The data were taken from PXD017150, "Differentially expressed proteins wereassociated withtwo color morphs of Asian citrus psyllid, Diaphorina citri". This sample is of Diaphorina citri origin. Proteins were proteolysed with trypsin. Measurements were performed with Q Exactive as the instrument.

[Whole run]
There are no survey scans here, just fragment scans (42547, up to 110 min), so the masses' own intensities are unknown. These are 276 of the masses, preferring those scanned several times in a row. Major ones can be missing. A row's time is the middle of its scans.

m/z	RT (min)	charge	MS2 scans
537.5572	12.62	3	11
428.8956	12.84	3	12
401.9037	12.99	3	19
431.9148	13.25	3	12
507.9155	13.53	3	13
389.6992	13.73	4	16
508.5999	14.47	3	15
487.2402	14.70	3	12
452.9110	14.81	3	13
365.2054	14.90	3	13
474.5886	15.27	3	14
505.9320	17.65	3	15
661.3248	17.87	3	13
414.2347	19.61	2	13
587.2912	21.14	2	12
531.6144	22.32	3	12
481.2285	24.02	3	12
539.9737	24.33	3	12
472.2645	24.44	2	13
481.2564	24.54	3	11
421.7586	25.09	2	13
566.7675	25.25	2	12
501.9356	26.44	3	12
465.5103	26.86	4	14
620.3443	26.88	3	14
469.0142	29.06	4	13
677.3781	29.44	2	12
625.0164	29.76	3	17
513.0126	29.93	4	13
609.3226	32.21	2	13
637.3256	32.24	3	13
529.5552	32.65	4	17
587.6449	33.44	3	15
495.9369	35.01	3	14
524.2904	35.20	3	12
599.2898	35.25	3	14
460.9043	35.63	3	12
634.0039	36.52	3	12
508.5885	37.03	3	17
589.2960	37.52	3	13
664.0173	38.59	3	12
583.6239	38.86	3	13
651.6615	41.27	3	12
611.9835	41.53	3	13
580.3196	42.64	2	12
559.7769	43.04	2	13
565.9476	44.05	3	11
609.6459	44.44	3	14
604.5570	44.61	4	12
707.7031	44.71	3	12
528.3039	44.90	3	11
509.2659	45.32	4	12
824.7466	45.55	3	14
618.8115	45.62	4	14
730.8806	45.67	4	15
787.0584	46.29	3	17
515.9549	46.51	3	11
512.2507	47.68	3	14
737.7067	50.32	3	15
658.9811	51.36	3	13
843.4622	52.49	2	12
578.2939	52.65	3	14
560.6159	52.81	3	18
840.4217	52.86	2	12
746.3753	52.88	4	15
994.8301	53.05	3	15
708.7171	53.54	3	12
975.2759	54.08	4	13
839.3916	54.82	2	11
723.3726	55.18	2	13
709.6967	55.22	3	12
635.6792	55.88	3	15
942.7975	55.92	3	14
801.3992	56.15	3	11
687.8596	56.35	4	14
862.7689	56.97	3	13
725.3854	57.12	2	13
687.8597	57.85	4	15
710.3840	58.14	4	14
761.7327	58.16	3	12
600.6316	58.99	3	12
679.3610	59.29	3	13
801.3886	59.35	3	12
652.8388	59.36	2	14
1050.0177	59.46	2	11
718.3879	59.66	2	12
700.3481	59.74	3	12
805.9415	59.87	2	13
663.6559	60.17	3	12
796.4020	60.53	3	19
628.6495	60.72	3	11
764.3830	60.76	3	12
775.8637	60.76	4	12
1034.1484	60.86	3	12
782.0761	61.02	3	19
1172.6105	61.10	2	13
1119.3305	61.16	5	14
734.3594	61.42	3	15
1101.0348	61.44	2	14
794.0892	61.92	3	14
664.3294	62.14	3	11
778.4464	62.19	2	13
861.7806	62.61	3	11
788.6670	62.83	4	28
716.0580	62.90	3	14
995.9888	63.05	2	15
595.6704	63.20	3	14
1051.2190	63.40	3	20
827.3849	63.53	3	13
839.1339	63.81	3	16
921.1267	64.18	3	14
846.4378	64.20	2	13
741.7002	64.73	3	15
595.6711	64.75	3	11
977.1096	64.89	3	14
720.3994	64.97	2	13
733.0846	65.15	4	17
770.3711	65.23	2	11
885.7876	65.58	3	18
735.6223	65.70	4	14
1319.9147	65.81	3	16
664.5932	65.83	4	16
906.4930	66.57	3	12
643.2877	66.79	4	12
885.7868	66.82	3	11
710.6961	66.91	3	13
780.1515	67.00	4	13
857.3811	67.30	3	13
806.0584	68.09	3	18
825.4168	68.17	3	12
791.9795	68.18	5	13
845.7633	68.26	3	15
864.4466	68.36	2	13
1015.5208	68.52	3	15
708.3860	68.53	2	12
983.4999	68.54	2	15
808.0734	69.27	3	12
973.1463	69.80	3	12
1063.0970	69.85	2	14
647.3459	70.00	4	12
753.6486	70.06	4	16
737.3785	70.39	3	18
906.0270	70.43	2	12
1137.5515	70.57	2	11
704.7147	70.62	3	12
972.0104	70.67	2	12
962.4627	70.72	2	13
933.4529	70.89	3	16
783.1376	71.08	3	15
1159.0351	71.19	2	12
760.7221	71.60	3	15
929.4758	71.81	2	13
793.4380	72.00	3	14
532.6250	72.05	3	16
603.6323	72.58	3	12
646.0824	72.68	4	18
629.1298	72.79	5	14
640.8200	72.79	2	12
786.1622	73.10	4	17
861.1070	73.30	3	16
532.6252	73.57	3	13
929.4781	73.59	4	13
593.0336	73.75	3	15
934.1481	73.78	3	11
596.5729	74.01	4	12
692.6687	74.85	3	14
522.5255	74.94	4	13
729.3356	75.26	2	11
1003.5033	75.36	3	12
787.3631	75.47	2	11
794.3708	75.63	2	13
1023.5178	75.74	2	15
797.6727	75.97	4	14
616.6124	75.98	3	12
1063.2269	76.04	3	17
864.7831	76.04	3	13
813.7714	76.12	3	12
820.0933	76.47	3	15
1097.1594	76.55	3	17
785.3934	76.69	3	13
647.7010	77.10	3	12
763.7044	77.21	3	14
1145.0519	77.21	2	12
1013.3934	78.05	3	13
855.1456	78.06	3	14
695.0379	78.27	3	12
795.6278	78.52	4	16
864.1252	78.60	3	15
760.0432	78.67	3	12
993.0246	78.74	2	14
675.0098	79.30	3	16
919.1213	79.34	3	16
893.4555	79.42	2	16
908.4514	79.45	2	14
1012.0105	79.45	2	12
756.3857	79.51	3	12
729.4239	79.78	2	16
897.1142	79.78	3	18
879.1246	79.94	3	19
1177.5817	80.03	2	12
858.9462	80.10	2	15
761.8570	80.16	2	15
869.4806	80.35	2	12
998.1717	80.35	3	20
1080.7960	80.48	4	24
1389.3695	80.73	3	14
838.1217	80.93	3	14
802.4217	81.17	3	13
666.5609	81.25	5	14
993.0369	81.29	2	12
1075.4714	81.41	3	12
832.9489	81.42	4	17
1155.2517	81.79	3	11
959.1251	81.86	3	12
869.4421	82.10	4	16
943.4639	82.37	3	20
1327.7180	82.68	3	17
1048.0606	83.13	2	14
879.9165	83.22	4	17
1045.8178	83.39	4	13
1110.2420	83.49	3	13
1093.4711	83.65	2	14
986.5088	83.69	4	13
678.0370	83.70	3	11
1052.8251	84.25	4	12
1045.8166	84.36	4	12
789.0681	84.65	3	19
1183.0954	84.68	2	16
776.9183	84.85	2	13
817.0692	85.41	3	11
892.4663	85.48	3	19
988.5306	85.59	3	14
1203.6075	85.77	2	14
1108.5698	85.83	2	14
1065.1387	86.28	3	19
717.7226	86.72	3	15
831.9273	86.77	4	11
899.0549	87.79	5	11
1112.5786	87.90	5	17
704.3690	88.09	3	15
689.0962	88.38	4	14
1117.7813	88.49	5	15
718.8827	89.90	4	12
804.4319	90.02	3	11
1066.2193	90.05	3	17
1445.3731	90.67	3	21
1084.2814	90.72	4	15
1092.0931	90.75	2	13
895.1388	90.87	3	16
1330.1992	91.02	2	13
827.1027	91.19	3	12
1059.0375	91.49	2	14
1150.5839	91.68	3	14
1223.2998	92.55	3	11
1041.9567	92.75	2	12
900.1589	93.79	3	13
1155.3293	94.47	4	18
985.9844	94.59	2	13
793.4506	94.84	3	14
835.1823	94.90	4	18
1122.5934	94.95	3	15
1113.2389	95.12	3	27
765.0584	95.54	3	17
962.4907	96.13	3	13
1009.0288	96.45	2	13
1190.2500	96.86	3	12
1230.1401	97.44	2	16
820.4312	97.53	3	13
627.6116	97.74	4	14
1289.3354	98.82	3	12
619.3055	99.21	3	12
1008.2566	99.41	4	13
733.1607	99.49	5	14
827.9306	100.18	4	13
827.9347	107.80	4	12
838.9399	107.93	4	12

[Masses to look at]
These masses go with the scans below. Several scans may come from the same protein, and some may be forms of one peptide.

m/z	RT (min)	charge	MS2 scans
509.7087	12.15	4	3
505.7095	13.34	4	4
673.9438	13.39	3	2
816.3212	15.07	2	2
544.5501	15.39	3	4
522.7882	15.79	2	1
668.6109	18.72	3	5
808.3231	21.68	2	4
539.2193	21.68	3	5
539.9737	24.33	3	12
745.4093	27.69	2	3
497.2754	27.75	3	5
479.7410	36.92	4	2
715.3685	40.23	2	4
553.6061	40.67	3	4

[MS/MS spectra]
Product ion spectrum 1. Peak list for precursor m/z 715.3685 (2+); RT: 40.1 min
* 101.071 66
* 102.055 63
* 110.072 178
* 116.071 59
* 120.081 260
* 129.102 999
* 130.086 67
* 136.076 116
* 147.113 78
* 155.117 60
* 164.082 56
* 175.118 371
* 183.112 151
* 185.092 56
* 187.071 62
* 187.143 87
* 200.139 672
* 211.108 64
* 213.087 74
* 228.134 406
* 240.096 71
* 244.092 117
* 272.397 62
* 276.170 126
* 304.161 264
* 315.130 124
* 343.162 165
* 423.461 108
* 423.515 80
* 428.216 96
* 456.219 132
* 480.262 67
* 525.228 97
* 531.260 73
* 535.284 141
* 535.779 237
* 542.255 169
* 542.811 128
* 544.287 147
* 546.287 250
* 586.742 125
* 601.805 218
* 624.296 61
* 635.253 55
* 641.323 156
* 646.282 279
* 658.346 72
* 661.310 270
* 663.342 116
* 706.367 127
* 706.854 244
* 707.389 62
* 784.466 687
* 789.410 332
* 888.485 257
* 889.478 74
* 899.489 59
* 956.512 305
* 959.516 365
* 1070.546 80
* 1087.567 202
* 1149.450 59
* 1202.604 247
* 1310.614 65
Annotation: y(1) +R = 175.118, y(2) +E = 304.161, y(4) +LE = 546.287, y(5) +D = 661.310, y(6) +K = 789.410, y(7) +V = 888.485, y(8) +A = 959.516, y(8)^2 = 480.262, y(9) +Q = 1087.567, y(9)^2 = 544.287, y(10) +D = 1202.604, y(10)^2 = 601.805, y(11)^2 +L = 658.346, b(2) +NL = 228.134, b(3) +D = 343.162, b(5) +QA = 542.255, b(6) +V = 641.323, y(9)-17 = 1070.546, y(9)-18^2 = 535.284, y(9)-17^2 = 535.779, b(2)-17 = 211.108, b(5)-17 = 525.228, b(6)-17 = 624.296, a(2) = 200.139, precursor-18^2 = 706.367, precursor-17^2 = 706.854, DQ internal = 244.092, DQA internal = 315.130, LDQA internal = 428.216, immonium Q = 101.071, immonium E = 102.055
Peptide call: NLDQAVKDLEER
Certainty: very high
From: Tropomyosin-1 isoform X1 (LOC103507752, A0A1S4EA30)

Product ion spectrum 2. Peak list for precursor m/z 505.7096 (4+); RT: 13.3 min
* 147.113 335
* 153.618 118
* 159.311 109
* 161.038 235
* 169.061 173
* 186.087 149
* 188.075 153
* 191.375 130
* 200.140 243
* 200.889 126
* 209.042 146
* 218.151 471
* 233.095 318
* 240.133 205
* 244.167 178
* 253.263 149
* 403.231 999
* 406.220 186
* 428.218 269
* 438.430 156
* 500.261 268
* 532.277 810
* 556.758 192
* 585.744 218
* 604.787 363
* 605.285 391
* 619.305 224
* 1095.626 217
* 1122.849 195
Annotation: y(1) +K = 147.113, y(2) +A = 218.151, y(4) +GQ = 403.231, y(5) +E = 532.277, y(2)-18 = 200.140, b(3)-18^2 = 186.087, a(2) = 233.095
Peptide call: MEKDSAM[Oxidation]DKADTC[Methylthio]EGQAK
Certainty: low
Alternative assignments: M[Oxidation]EKDSAMDKADTC[Methylthio]EGQAK (very low)
From: Tropomyosin-1 isoform X1 (LOC103507752, A0A1S4EA30), if the peptide is right

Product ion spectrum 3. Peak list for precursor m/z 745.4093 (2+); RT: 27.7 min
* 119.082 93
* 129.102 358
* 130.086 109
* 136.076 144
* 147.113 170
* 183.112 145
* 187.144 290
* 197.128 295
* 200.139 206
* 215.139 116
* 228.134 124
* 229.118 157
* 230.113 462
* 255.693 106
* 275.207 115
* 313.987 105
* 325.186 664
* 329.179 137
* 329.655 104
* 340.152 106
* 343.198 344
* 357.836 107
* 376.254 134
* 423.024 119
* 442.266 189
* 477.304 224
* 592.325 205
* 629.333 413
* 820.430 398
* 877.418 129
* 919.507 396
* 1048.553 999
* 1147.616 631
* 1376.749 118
Annotation: y(1) +K = 147.113, y(2) +K = 275.207, y(3) +T = 376.254, y(4) +T = 477.304, y(5) +D = 592.325, y(7) +DL = 820.430, y(8) +V = 919.507, y(9) +E = 1048.553, y(10) +V = 1147.616, b(2) +LT = 215.139, b(3) +Q = 343.198, b(4) +V = 442.266, y(1)-18 = 129.102, y(1)-17 = 130.086, y(11)-18^2 = 629.333, b(2)-18 = 197.128, b(3)-18 = 325.186, a(2) = 187.144, QV-28 internal = 200.139, QV internal = 228.134, VE internal = 229.118, TQ internal = 230.113, TQV internal = 329.179
Peptide call: LTQVEVDLDTTKK
Certainty: very high
From: Tropomyosin-1 isoform X1 (LOC103507752, A0A1S4EA30)

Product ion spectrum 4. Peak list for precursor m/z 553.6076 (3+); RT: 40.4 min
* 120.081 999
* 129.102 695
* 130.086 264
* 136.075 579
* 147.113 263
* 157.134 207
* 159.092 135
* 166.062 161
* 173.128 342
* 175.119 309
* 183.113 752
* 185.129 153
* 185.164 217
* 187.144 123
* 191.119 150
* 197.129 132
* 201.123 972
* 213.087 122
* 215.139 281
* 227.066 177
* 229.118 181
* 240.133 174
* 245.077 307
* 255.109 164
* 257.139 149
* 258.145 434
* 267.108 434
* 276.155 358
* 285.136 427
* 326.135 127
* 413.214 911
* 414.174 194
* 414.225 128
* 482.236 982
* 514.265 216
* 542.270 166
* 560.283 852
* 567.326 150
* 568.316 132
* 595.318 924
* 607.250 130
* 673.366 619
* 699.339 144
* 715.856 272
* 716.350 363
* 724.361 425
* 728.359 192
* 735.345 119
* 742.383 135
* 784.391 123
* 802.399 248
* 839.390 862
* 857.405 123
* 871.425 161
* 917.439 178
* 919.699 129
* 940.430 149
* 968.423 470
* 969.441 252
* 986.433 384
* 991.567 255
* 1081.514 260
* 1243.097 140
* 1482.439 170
Annotation: y(1) +K = 147.113, y(2) +E = 276.155, y(3) +H = 413.214, y(4) +F = 560.283, y(5) +L = 673.366, y(6) +E = 802.399, y(7) +D = 917.439, y(11)^2 = 715.856, b(2) +EV = 229.118, b(6) = 742.383, b(7) +D = 857.405, b(8) +E = 986.433, y(1)-18 = 129.102, y(1)-17 = 130.086, y(2)-18 = 258.145, y(4)-18 = 542.270, y(6)-18 = 784.391, b(3)-18 = 326.135, b(4)-18 = 482.236, b(5)-18 = 595.318, b(6)-18 = 724.361, b(7)-18 = 839.390, b(8)-18 = 968.423, b(9)-18 = 1081.514, a(2) = 201.123, ED-18 internal = 227.066, ED internal = 245.077, FH-28 internal = 257.139, HE internal = 267.108, FH internal = 285.136, FHE internal = 414.174, DRLE internal = 514.265, immonium F = 120.081
Peptide call: EVDRLEDELFHEK
Certainty: very high
From: a variant or close relative of Tropomyosin-1 isoform X1 (LOC103507752, A0A1S4EA30)

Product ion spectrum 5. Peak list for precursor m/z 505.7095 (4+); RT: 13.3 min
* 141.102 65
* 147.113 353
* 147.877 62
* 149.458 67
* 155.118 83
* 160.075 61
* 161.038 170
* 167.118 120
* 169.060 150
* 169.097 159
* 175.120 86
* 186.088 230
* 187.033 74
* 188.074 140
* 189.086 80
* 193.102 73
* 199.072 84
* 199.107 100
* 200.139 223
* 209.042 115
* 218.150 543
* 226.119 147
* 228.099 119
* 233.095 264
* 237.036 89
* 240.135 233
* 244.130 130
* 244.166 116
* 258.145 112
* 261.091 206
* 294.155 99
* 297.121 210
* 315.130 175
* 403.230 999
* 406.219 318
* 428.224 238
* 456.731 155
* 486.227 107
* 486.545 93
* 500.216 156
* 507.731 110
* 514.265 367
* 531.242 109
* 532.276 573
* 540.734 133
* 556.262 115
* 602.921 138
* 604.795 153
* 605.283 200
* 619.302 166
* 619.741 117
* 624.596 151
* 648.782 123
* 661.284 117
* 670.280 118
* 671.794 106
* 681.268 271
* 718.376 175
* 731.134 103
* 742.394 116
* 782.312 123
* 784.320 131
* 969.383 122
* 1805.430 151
Annotation: y(1) +K = 147.113, y(2) +A = 218.150, y(4) +GQ = 403.230, y(5) +E = 532.276, y(6) +C[Methylthio] = 681.268, y(7) +T = 782.312, b(2) +ME = 261.091, b(12)^2 = 670.280, y(2)-18 = 200.139, y(5)-18 = 514.265, a(2) = 233.095, EGQ-18 internal = 297.121, EGQ internal = 315.130
Peptide call: MEKDSAM[Oxidation]DKADTC[Methylthio]EGQAK
Certainty: high
From: Tropomyosin-1 isoform X1 (LOC103507752, A0A1S4EA30)

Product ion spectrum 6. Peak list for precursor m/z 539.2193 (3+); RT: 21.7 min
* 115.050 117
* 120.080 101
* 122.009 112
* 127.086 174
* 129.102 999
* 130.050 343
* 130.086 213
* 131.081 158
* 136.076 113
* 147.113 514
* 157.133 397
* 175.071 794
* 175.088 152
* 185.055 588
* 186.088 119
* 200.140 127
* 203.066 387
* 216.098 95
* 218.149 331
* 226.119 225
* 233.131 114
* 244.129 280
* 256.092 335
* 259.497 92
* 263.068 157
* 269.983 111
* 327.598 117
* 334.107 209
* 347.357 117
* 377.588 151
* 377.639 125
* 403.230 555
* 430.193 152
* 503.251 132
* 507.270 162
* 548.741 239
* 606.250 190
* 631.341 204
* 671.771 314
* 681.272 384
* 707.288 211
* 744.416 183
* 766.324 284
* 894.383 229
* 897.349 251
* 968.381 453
Compared with scan 5, this peptide measures about 404.17 Da lighter. Shared peaks include that scan's y(1), y(2), y(4) and y(6).
Annotation: y(1) +K = 147.113, y(2) +A = 218.149, y(4) +GQ = 403.230, y(6) +C[Methylthio]E = 681.272, y(8) +DT = 897.349, y(9) +A = 968.381, y(10)^2 +K = 548.741, y(11)^2 +D = 606.250, y(12)^2 +M = 671.771, y(13)^2 +A = 707.288, b(2) +DS = 203.066, y(1)-18 = 129.102, y(1)-17 = 130.086, y(2)-18 = 200.140, b(2)-18 = 185.055, b(3)-18 = 256.092, a(2) = 175.071, GQ internal = 186.088, DK internal = 244.129, DKAD internal = 430.193
Peptide call: DSAMDKADTC[Methylthio]EGQAK
Certainty: very high
From: Tropomyosin-1 isoform X1 (LOC103507752, A0A1S4EA30)

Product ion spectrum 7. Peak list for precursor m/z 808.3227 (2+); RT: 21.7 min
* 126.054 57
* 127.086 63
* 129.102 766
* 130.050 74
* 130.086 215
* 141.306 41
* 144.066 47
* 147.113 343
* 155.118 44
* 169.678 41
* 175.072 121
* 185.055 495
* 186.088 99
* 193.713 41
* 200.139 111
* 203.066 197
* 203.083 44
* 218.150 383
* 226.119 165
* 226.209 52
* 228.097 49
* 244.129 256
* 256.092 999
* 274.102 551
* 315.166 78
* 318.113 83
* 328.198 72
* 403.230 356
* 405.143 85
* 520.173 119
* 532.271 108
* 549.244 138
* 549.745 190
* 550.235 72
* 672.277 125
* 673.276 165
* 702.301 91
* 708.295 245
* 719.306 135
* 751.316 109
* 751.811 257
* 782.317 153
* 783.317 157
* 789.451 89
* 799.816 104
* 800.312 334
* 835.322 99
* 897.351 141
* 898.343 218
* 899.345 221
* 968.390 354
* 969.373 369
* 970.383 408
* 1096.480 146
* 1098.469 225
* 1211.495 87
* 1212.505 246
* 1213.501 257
Same neutral mass as scan 6, at another charge and at about the same time. The peaks in common include that scan's b(2), y(1), y(2), y(4), y(8) and y(9).
Annotation: y(1) +K = 147.113, y(2) +A = 218.150, y(4) +GQ = 403.230, y(5) +E = 532.271, y(7) +TC[Methylthio] = 782.317, y(8) +D = 897.351, y(9) +A = 968.390, y(10) +K = 1096.480, y(11) +D = 1211.495, b(2) +DS = 203.066, b(3) +A = 274.102, b(4) +M = 405.143, b(5) +D = 520.173, b(7) +KA = 719.306, y(1)-18 = 129.102, y(1)-17 = 130.086, y(2)-18 = 200.139, y(3)-18 = 328.198, b(2)-18 = 185.055, b(3)-18 = 256.092, a(2) = 175.072, precursor-17^2 = 799.816, GQ internal = 186.088, AM internal = 203.083, DK internal = 244.129, DKA internal = 315.166, AMD internal = 318.113
Peptide call: DSAMDKADTC[Methylthio]EGQAK
Certainty: very high
From: Tropomyosin-1 isoform X1 (LOC103507752, A0A1S4EA30)

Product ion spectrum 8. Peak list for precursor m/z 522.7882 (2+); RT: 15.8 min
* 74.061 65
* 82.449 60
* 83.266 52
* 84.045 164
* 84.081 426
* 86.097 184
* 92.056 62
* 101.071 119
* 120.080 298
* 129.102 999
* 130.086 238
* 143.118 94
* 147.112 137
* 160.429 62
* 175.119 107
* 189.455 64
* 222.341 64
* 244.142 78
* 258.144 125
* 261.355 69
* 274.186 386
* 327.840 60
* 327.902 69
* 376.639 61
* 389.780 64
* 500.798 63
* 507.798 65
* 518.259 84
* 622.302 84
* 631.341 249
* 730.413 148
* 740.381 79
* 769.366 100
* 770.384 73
Annotation: y(1) +R = 175.119, y(2) +V = 274.186, y(4) +ED = 518.259, y(5) +L = 631.341, y(6) +V = 730.413, immonium E-18 = 84.045, immonium K-17 = 84.081, immonium L/I = 86.097
Peptide call: ADKVLEDVR
Certainty: high
From: Tropomyosin-1 isoform X1 (LOC103507752, A0A1S4EA30)

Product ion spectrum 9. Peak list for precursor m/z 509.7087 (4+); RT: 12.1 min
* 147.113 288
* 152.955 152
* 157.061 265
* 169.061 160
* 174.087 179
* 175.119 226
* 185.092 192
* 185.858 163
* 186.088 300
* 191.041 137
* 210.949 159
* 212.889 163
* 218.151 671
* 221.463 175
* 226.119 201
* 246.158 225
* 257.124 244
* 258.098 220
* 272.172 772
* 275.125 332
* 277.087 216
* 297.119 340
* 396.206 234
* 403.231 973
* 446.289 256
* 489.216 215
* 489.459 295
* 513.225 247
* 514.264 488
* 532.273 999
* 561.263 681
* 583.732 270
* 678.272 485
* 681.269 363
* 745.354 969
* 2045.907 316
Compared with scan 5, this peptide measures about 16.00 Da heavier. Shared peaks include scan 5's y(1), y(2), y(4), y(5) and y(6). Moved by the same mass: scan 5's b(2) to 277.087.
Annotation: y(1) +K = 147.113, y(2) +A = 218.151, y(4) +GQ = 403.231, y(5) +E = 532.273, y(6) +C[Methylthio] = 681.269, b(2) +M[Oxidation]E = 277.087, b(6) = 678.272, y(5)-18 = 514.264, GQA internal = 257.124
Peptide call: M[Oxidation]EKDSAM[Oxidation]DKADTC[Methylthio]EGQAK
Certainty: high
From: Tropomyosin-1 isoform X1 (LOC103507752, A0A1S4EA30)

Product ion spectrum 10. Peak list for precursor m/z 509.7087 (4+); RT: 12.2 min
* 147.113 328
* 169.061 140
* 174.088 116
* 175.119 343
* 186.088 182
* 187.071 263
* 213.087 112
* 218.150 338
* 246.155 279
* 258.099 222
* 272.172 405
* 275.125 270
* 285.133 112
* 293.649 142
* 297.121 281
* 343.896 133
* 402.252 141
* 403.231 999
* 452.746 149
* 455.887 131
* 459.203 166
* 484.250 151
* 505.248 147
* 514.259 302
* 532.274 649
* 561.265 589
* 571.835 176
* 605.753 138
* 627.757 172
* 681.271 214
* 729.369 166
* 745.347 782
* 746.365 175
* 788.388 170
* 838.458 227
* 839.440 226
The same precursor as scan 9 and at about the same time. Shared peaks include that scan's y(1), y(2), y(4), y(5) and y(6).
Annotation: y(1) +K = 147.113, y(2) +A = 218.150, y(4) +GQ = 403.231, y(5) +E = 532.274, y(6) +C[Methylthio] = 681.271, b(11)^2 = 627.757, y(5)-18 = 514.259, b(2)-64 = 213.087
Peptide call: M[Oxidation]EKDSAM[Oxidation]DKADTC[Methylthio]EGQAK
Certainty: high
From: Tropomyosin-1 isoform X1 (LOC103507752, A0A1S4EA30)

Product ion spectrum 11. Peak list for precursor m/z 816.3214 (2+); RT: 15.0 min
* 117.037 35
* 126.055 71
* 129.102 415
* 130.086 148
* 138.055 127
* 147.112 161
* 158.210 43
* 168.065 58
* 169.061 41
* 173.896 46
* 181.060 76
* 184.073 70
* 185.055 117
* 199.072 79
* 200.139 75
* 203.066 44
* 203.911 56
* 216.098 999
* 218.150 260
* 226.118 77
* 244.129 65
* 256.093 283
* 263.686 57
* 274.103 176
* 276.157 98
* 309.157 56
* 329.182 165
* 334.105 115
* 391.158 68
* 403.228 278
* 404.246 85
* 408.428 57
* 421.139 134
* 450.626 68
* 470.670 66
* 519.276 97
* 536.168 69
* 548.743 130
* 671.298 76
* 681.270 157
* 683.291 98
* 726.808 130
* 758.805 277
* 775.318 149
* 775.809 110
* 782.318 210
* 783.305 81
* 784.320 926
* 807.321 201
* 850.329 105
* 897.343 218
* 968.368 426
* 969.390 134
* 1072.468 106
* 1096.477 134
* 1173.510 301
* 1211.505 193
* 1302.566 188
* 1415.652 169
Relative to scan 6, the neutral mass is about 15.99 Da heavier. The peaks in common include scan 6's b(2), y(1), y(2), y(4), y(6), y(8) and y(10)^2.
Annotation: y(1) +K = 147.112, y(2) +A = 218.150, y(4) +GQ = 403.228, y(6) +C[Methylthio]E = 681.270, y(7) +T = 782.318, y(8) +D = 897.343, y(10) +KA = 1096.477, y(10)^2 = 548.743, y(11) +D = 1211.505, y(14)^2 +SAM[Oxidation] = 758.805, b(2) +DS = 203.066, b(3) +A = 274.103, b(4) +M[Oxidation] = 421.139, b(5) +D = 536.168, b(8) +KAD = 850.329, y(1)-18 = 129.102, y(1)-17 = 130.086, y(2)-18 = 200.139, y(3)-17 = 329.182, y(14)-64^2 = 726.808, b(2)-18 = 185.055, b(3)-18 = 256.093, b(7)-64 = 671.298, precursor-64^2 = 784.320, precursor-18^2 = 807.321, DK internal = 244.129, AM[Oxidation]D internal = 334.105
Peptide call: DSAM[Oxidation]DKADTC[Methylthio]EGQAK
Certainty: very high
From: Tropomyosin-1 isoform X1 (LOC103507752, A0A1S4EA30)

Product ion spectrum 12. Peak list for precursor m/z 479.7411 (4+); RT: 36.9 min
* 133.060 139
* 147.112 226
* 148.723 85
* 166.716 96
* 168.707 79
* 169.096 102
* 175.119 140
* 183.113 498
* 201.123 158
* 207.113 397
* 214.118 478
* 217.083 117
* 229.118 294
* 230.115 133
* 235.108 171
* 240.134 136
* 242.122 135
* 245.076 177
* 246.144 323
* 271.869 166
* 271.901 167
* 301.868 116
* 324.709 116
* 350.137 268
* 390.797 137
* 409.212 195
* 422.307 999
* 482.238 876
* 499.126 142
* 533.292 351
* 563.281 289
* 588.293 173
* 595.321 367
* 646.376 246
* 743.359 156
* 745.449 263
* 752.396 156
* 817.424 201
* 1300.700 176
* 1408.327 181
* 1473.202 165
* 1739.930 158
Relative to scan 4, the neutral mass is about 257.13 Da heavier. Recurring here: that scan's b(2) and y(1). Moved by the same mass: that scan's y(2) to 533.292 (y(4) here), y(4) to 817.424 (y(6) here).
Annotation: y(1) +K = 147.112, y(4) +EKE = 533.292, y(6) +FH = 817.424, y(6)^2 = 409.212, y(13)^3 = 563.281, b(2) +EV = 229.118, b(4)-18 = 482.238, b(5)-18 = 595.321, a(2) = 201.123
Peptide call: EVDRLEDELFHEKEK
Certainty: low
From: a variant or close relative of Tropomyosin-1 isoform X1 (LOC103507752, A0A1S4EA30), if the peptide is right

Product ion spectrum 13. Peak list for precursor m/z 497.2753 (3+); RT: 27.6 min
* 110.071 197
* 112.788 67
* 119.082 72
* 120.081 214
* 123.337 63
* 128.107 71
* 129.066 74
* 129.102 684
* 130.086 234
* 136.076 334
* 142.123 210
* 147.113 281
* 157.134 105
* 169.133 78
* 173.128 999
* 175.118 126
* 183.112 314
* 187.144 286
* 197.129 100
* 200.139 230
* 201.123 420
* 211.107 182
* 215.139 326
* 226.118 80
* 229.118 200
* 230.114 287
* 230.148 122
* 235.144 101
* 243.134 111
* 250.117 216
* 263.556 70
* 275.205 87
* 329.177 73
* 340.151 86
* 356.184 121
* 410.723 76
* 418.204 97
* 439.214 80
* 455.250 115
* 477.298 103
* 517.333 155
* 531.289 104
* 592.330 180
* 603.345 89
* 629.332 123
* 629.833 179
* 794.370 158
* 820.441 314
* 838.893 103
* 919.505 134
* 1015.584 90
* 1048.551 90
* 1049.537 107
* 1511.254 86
The same neutral mass as scan 3, at another charge and at about the same time. The peaks in common include scan 3's b(2), y(1), y(2), y(4), y(5), y(7), y(8) and y(9).
Annotation: y(1) +K = 147.113, y(2) +K = 275.205, y(4) +TT = 477.298, y(5) +D = 592.330, y(7) +DL = 820.441, y(7)^2 = 410.723, y(8) +V = 919.505, y(9) +E = 1048.551, b(2) +LT = 215.139, y(1)-18 = 129.102, y(1)-17 = 130.086, y(4)-18^2 = 230.148, y(11)-18^2 = 629.332, y(11)-17^2 = 629.833, b(2)-18 = 197.129, a(2) = 187.144
Peptide call: LTQVEVDLDTTKK
Certainty: very high
From: Tropomyosin-1 isoform X1 (LOC103507752, A0A1S4EA30)

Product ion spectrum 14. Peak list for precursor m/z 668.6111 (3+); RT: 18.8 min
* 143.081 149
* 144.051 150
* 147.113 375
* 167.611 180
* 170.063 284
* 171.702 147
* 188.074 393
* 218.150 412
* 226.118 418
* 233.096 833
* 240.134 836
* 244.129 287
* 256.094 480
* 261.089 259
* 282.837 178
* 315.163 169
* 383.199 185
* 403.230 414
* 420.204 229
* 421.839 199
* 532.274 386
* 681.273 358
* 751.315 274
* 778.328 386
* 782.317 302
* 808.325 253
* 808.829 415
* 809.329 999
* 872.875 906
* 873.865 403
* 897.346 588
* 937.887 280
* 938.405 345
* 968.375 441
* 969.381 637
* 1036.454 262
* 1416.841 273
Compared with scan 5, the neutral mass is about 16.00 Da lighter. Shared peaks include that scan's b(2), y(1), y(2), y(4), y(5), y(6) and y(7).
Annotation: y(1) +K = 147.113, y(2) +A = 218.150, y(4) +GQ = 403.230, y(5) +E = 532.274, y(6) +C[Methylthio] = 681.273, y(7) +T = 782.317, y(8) +D = 897.346, y(9) +A = 968.375, y(15)^2 = 808.325, b(2) +ME = 261.089, b(9) = 1036.454, a(2) = 233.096, y(15)^2 isotope = 808.829
Peptide call: MEKDSAMDKADTC[Methylthio]EGQAK
Certainty: very high
From: Tropomyosin-1 isoform X1 (LOC103507752, A0A1S4EA30)

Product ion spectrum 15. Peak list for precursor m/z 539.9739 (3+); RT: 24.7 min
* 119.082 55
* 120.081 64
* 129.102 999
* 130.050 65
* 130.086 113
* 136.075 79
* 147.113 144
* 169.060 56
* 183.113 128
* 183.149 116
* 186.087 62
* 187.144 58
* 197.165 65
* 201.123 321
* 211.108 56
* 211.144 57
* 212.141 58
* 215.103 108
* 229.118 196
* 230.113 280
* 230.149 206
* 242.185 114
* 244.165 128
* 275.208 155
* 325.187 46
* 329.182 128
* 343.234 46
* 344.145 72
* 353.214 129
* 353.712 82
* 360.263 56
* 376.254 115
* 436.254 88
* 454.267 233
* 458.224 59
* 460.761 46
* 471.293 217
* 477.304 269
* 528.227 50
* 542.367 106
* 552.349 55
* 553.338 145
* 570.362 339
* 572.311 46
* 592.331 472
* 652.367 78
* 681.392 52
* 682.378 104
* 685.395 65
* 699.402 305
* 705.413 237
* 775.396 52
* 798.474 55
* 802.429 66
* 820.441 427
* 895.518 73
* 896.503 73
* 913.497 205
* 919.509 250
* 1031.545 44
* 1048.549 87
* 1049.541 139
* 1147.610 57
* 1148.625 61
Relative to scan 13, the neutral mass is about 128.10 Da heavier. The peaks in common include that scan's y(1), y(2), y(4), y(5), y(7), y(8) and y(9). Shifted by that mass: that scan's b(2) to 343.234 (b(3) here).
Annotation: y(1) +K = 147.113, y(2) +K = 275.208, y(3) +T = 376.254, y(4) +T = 477.304, y(5) +D = 592.331, y(6) +L = 705.413, y(6)^2 = 353.214, y(7) +D = 820.441, y(8) +V = 919.509, y(9) +E = 1048.549, y(10) +V = 1147.610, b(2) +KL = 242.185, b(3) +T = 343.234, b(4) +Q = 471.293, b(5) +V = 570.362, b(6) +E = 699.402, b(7) +V = 798.474, b(8) +D = 913.497, y(1)-18 = 129.102, y(1)-17 = 130.086, y(4)-18^2 = 230.149, y(7)-18 = 802.429, b(4)-17 = 454.267, b(5)-18 = 552.349, b(5)-17 = 553.338, b(6)-18 = 681.392, b(6)-17 = 682.378, a(5) = 542.367, VE-28 internal = 201.123, VE-18 internal = 211.108, VD internal = 215.103, VE internal = 229.118, TQ internal = 230.113, TQV internal = 329.182, EVD internal = 344.145, TQVE internal = 458.224
Peptide call: KLTQVEVDLDTTKK
Certainty: very high
From: Tropomyosin-1 isoform X1 (LOC103507752, A0A1S4EA30)

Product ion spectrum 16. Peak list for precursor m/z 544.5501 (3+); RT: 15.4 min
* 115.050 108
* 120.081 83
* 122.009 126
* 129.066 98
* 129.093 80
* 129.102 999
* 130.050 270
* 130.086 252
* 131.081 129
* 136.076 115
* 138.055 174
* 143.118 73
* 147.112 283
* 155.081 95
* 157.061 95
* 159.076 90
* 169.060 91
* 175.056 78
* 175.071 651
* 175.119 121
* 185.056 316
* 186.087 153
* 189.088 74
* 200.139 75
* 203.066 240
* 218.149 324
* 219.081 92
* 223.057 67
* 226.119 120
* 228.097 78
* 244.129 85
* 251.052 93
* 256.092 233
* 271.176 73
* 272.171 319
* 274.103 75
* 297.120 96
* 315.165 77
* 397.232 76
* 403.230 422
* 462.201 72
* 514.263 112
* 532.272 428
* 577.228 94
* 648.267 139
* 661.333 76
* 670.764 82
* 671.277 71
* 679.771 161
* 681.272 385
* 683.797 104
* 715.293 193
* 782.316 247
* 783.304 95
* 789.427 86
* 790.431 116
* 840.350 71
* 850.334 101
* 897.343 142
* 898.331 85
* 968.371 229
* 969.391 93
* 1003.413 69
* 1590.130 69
The same neutral mass as scan 11, at another charge and at about the same time. Shared peaks include scan 11's b(2), b(3), y(1), y(2), y(4), y(6), y(7) and y(8).
Annotation: y(1) +K = 147.112, y(2) +A = 218.149, y(4) +GQ = 403.230, y(5) +E = 532.272, y(6) +C[Methylthio] = 681.272, y(7) +T = 782.316, y(8) +D = 897.343, y(9) +A = 968.371, y(12)^2 +M[Oxidation]DK = 679.771, y(13)^2 +A = 715.293, b(2) +DS = 203.066, b(3) +A = 274.103, y(1)-18 = 129.102, y(1)-17 = 130.086, y(2)-18 = 200.139, y(5)-18 = 514.263, y(12)-18^2 = 670.764, b(2)-18 = 185.056, b(3)-18 = 256.092, a(2) = 175.071, SA-28 internal = 131.081, SA internal = 159.076, GQ internal = 186.087, AM[Oxidation] internal = 219.081, TC[Methylthio]-28 internal = 223.057, DK internal = 244.129, TC[Methylthio] internal = 251.052, DKA internal = 315.165, AM[Oxidation]DK internal = 462.201
Peptide call: DSAM[Oxidation]DKADTC[Methylthio]EGQAK
Certainty: very high
From: Tropomyosin-1 isoform X1 (LOC103507752, A0A1S4EA30)

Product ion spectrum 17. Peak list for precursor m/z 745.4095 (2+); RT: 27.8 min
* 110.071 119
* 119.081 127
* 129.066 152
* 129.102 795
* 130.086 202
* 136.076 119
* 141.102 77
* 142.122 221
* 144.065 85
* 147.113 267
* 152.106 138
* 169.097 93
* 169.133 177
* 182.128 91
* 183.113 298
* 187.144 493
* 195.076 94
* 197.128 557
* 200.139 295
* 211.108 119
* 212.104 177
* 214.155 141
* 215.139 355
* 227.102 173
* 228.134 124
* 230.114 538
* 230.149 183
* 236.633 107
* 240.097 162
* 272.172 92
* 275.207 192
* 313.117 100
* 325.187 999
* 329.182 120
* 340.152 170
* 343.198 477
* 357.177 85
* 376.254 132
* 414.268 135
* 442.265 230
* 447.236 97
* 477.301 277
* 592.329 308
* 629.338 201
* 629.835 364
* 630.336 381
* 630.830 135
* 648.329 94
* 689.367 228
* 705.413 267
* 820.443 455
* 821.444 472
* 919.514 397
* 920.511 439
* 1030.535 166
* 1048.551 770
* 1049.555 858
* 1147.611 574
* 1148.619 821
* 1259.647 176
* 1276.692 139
The same neutral mass as scan 13, in a different charge state and at about the same time. Recurring here: scan 13's b(2), y(1), y(2), y(4), y(5), y(7), y(8) and y(9).
Annotation: y(1) +K = 147.113, y(2) +K = 275.207, y(3) +T = 376.254, y(4) +T = 477.301, y(5) +D = 592.329, y(6) +L = 705.413, y(7) +D = 820.443, y(8) +V = 919.514, y(9) +E = 1048.551, y(10) +V = 1147.611, b(2) +LT = 215.139, b(3) +Q = 343.198, b(4) +V = 442.265, y(1)-18 = 129.102, y(1)-17 = 130.086, y(9)-18 = 1030.535, y(11)-18^2 = 629.338, y(11)-17^2 = 629.835, b(2)-18 = 197.128, b(3)-18 = 325.187, a(2) = 187.144, a(4) = 414.268, QV-28 internal = 200.139, TQ-18 internal = 212.104, QV internal = 228.134, TQ internal = 230.114, TK internal = 230.149, TQV internal = 329.182, QVE internal = 357.177, y(11)-17^2 isotope = 630.336, y(7) isotope = 821.444, y(8) isotope = 920.511, y(9) isotope = 1049.555
Peptide call: LTQVEVDLDTTKK
Certainty: very high
From: Tropomyosin-1 isoform X1 (LOC103507752, A0A1S4EA30)

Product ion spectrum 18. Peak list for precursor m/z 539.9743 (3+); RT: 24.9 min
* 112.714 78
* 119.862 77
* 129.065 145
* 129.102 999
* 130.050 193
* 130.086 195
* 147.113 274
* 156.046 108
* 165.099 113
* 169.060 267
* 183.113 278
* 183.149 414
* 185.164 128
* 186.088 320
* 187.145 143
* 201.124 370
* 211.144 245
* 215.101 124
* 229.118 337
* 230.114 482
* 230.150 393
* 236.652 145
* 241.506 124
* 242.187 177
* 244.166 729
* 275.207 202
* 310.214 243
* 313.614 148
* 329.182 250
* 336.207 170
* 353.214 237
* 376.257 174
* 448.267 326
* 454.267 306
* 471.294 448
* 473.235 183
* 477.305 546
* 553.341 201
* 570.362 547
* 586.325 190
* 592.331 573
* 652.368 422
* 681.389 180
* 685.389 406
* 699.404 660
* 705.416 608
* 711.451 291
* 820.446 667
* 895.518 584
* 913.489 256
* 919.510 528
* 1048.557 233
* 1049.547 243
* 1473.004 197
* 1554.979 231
Same precursor as scan 15 and at about the same time. Shared peaks include that scan's y(3), y(4), y(5), y(6), y(6)^2, y(7), y(8) and y(9).
Annotation: y(1) +K = 147.113, y(2) +K = 275.207, y(3) +T = 376.257, y(4) +T = 477.305, y(5) +D = 592.331, y(6) +L = 705.416, y(6)^2 = 353.214, y(7) +D = 820.446, y(8) +V = 919.510, y(9) +E = 1048.557, b(2) +KL = 242.187, b(4) +TQ = 471.294, b(5) +V = 570.362, b(6) +E = 699.404, y(1)-18 = 129.102, y(1)-17 = 130.086, y(4)-18^2 = 230.150, b(4)-17 = 454.267, b(5)-17 = 553.341, b(6)-18 = 681.389, VE-28 internal = 201.124, VD internal = 215.101, VE internal = 229.118, TQ internal = 230.114, TQV internal = 329.182
Peptide call: KLTQVEVDLDTTKK
Certainty: very high
From: Tropomyosin-1 isoform X1 (LOC103507752, A0A1S4EA30)

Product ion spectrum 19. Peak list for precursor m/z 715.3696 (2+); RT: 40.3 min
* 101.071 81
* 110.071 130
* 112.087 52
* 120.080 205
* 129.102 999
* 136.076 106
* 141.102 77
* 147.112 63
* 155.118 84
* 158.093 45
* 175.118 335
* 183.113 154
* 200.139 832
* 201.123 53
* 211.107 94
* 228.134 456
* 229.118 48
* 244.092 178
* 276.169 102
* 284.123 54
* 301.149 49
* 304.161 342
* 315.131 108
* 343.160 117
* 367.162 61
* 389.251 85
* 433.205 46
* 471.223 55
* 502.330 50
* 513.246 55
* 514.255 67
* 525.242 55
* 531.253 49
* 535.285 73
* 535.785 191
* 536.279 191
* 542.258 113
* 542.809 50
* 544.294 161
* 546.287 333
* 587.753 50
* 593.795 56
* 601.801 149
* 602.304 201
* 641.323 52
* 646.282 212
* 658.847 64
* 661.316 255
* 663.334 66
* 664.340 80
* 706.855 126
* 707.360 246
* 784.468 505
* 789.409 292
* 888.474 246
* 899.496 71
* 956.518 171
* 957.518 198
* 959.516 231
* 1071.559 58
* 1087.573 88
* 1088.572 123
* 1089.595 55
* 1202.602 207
Same precursor as scan 1 and at about the same time. Shared peaks include that scan's y(5), y(6), y(7), y(8), y(9), y(9)^2, y(10) and y(10)^2.
Annotation: y(1) +R = 175.118, y(2) +E = 304.161, y(3) +E = 433.205, y(4) +L = 546.287, y(5) +D = 661.316, y(6) +K = 789.409, y(7) +V = 888.474, y(8) +A = 959.516, y(9) +Q = 1087.573, y(9)^2 = 544.294, y(10) +D = 1202.602, y(10)^2 = 601.801, b(2) +NL = 228.134, b(3) +D = 343.160, b(4) +Q = 471.223, b(5) +A = 542.258, b(6) +V = 641.323, y(1)-17 = 158.093, y(9)-18^2 = 535.285, b(2)-17 = 211.107, a(2) = 200.139, precursor-17^2 = 706.855, LD-28 internal = 201.123, LD internal = 229.118, DQ internal = 244.092, DQA internal = 315.131, immonium Q = 101.071, immonium R-17 = 112.087, y(10)^2 isotope = 602.304
Peptide call: NLDQAVKDLEER
Certainty: very high
From: Tropomyosin-1 isoform X1 (LOC103507752, A0A1S4EA30)

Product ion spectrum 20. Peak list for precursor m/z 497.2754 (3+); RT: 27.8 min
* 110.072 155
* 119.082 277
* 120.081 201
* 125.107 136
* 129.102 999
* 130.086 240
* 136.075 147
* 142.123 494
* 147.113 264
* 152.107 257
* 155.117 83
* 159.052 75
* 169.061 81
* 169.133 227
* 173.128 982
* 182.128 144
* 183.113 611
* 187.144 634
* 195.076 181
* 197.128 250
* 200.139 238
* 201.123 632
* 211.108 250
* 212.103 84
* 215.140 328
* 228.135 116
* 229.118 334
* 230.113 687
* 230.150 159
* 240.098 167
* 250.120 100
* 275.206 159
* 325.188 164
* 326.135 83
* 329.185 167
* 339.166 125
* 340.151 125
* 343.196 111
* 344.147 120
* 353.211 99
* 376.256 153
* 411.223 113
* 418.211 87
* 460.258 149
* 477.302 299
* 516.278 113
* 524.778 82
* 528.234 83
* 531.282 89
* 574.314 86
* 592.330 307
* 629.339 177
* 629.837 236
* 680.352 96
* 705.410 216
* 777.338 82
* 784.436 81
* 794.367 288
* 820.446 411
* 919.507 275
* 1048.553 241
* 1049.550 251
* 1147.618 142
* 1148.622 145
Same neutral mass as scan 17, at another charge and at about the same time. Shared peaks include that scan's y(3), y(4), y(5), y(6), y(7), y(8), y(9) and y(10).
Annotation: y(1) +K = 147.113, y(2) +K = 275.206, y(3) +T = 376.256, y(4) +T = 477.302, y(5) +D = 592.330, y(6) +L = 705.410, y(6)^2 = 353.211, y(7) +D = 820.446, y(8) +V = 919.507, y(8)^2 = 460.258, y(9) +E = 1048.553, y(9)^2 = 524.778, y(10) +V = 1147.618, y(10)^2 = 574.314, b(2) +LT = 215.140, b(3) +Q = 343.196, y(1)-18 = 129.102, y(1)-17 = 130.086, y(4)-18^2 = 230.150, y(11)-18^2 = 629.339, y(12)-17^2 = 680.352, b(2)-18 = 197.128, b(3)-18 = 325.188, a(2) = 187.144, EVD-18 internal = 326.135, EVD internal = 344.147, y(11)-18^2 isotope = 629.837, y(9) isotope = 1049.550, y(10) isotope = 1148.622
Peptide call: LTQVEVDLDTTKK
Certainty: very high
From: Tropomyosin-1 isoform X1 (LOC103507752, A0A1S4EA30)

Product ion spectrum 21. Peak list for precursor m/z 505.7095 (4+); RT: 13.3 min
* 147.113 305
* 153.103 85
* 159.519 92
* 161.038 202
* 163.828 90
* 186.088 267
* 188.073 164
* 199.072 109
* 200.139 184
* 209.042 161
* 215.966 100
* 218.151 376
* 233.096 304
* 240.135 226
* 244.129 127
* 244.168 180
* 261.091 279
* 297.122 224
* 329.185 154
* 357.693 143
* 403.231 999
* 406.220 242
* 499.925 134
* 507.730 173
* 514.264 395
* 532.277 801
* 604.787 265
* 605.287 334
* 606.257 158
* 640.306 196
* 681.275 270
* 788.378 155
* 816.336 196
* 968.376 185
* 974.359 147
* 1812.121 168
The same precursor as scan 5 and at about the same time. Recurring here: that scan's b(2), y(1), y(2), y(4), y(5) and y(6).
Annotation: y(1) +K = 147.113, y(2) +A = 218.151, y(4) +GQ = 403.231, y(5) +E = 532.277, y(6) +C[Methylthio] = 681.275, y(9) +ADT = 968.376, y(11)^2 +DK = 606.257, y(15)^2 = 816.336, b(2) +ME = 261.091, y(2)-18 = 200.139, y(3)-17 = 329.185, y(5)-18 = 514.264, b(3)-18^2 = 186.088, a(2) = 233.096, KD internal = 244.129
Peptide call: MEKDSAM[Oxidation]DKADTC[Methylthio]EGQAK
Certainty: very high
From: Tropomyosin-1 isoform X1 (LOC103507752, A0A1S4EA30)

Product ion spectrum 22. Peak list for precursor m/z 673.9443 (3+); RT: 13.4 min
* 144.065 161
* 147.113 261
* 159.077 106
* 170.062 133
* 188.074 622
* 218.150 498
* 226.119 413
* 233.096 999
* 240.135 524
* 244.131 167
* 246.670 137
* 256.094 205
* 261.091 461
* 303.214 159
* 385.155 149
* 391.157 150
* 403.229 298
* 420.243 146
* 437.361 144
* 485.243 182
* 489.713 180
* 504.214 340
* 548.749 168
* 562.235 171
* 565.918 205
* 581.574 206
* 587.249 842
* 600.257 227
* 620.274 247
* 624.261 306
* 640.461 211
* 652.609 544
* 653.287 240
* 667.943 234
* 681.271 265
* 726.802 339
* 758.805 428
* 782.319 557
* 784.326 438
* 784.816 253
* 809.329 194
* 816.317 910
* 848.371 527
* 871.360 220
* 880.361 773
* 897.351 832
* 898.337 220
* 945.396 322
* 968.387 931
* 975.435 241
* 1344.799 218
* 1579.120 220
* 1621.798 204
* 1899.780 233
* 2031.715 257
The same neutral mass as scan 5, at another charge and at about the same time. Recurring here: that scan's b(2), y(1), y(2), y(4), y(6) and y(7).
Annotation: y(1) +K = 147.113, y(2) +A = 218.150, y(4) +GQ = 403.229, y(6) +C[Methylthio]E = 681.271, y(7) +T = 782.319, y(8) +D = 897.351, y(9) +A = 968.387, y(10)^2 +K = 548.749, y(14)^2 = 758.805, y(15)^2 +D = 816.317, y(16)^2 +K = 880.361, y(16)^3 = 587.249, b(2) +ME = 261.091, b(4) +KD = 504.214, b(7) +SAM[Oxidation] = 809.329, b(10)^2 +DKA = 562.235, y(15)-64^2 = 784.326, y(16)-64^2 = 848.371, y(16)-18^2 = 871.360, a(2) = 233.096, precursor-64^3 = 652.609, precursor-18^3 = 667.943, SA internal = 159.077, KD internal = 244.131
Peptide call: MEKDSAM[Oxidation]DKADTC[Methylthio]EGQAK
Certainty: very high
From: Tropomyosin-1 isoform X1 (LOC103507752, A0A1S4EA30)

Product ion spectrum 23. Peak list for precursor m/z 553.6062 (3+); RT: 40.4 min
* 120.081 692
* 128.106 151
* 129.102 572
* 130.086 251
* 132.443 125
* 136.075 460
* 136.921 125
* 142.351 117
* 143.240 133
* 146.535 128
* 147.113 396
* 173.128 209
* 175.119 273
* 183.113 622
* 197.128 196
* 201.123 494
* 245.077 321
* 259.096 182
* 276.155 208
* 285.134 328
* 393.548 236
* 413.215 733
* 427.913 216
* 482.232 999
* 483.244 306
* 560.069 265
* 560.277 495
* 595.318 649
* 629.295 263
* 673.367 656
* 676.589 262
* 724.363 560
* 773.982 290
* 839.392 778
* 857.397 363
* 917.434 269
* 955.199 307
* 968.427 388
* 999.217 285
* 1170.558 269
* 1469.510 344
Same precursor as scan 4 and at about the same time. Shared peaks include that scan's b(7), y(1), y(2), y(3), y(4), y(5) and y(7).
Annotation: y(1) +K = 147.113, y(2) +E = 276.155, y(3) +H = 413.215, y(4) +F = 560.277, y(5) +L = 673.367, y(7) +DE = 917.434, b(7) = 857.397, y(1)-18 = 129.102, y(1)-17 = 130.086, b(4)-18 = 482.232, b(5)-18 = 595.318, b(6)-18 = 724.363, b(7)-18 = 839.392, b(8)-18 = 968.427, a(2) = 201.123, ED internal = 245.077, FH internal = 285.134, immonium F = 120.081
Peptide call: EVDRLEDELFHEK
Certainty: very high
From: a variant or close relative of Tropomyosin-1 isoform X1 (LOC103507752, A0A1S4EA30)

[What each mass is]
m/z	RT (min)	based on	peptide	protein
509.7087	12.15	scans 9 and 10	M[Oxidation]EKDSAM[Oxidation]DKADTC[Methylthio]EGQAK	Tropomyosin-1 isoform X1 (A0A1S4EA30)
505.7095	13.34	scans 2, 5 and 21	MEKDSAM[Oxidation]DKADTC[Methylthio]EGQAK	Tropomyosin-1 isoform X1 (A0A1S4EA30)
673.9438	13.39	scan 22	MEKDSAM[Oxidation]DKADTC[Methylthio]EGQAK	Tropomyosin-1 isoform X1 (A0A1S4EA30)
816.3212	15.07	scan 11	DSAM[Oxidation]DKADTC[Methylthio]EGQAK	Tropomyosin-1 isoform X1 (A0A1S4EA30)
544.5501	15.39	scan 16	DSAM[Oxidation]DKADTC[Methylthio]EGQAK	Tropomyosin-1 isoform X1 (A0A1S4EA30)
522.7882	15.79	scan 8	ADKVLEDVR	Tropomyosin-1 isoform X1 (A0A1S4EA30)
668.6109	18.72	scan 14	MEKDSAMDKADTC[Methylthio]EGQAK	Tropomyosin-1 isoform X1 (A0A1S4EA30)
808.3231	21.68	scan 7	DSAMDKADTC[Methylthio]EGQAK	Tropomyosin-1 isoform X1 (A0A1S4EA30)
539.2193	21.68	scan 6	DSAMDKADTC[Methylthio]EGQAK	Tropomyosin-1 isoform X1 (A0A1S4EA30)
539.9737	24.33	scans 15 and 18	KLTQVEVDLDTTKK	Tropomyosin-1 isoform X1 (A0A1S4EA30)
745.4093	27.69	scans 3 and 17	LTQVEVDLDTTKK	Tropomyosin-1 isoform X1 (A0A1S4EA30)
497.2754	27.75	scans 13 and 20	LTQVEVDLDTTKK	Tropomyosin-1 isoform X1 (A0A1S4EA30)
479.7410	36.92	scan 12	EVDRLEDELFHEKEK (uncertain)	a variant or close relative of Tropomyosin-1 isoform X1 (A0A1S4EA30), if the peptide is right
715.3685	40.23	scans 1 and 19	NLDQAVKDLEER	Tropomyosin-1 isoform X1 (A0A1S4EA30)
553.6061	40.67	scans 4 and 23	EVDRLEDELFHEK	a variant or close relative of Tropomyosin-1 isoform X1 (A0A1S4EA30)

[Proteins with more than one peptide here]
- Scans 1, 3, 4, 5, 6, 7, 8, 9, 10, 11, 13, 14, 15, 16, 17, 18, 19, 20, 21, 22 and 23: 7 peptides of Tropomyosin-1 isoform X1 (LOC103507752, A0A1S4EA30) or of its close relatives. Scans 2 and 12 may belong here too.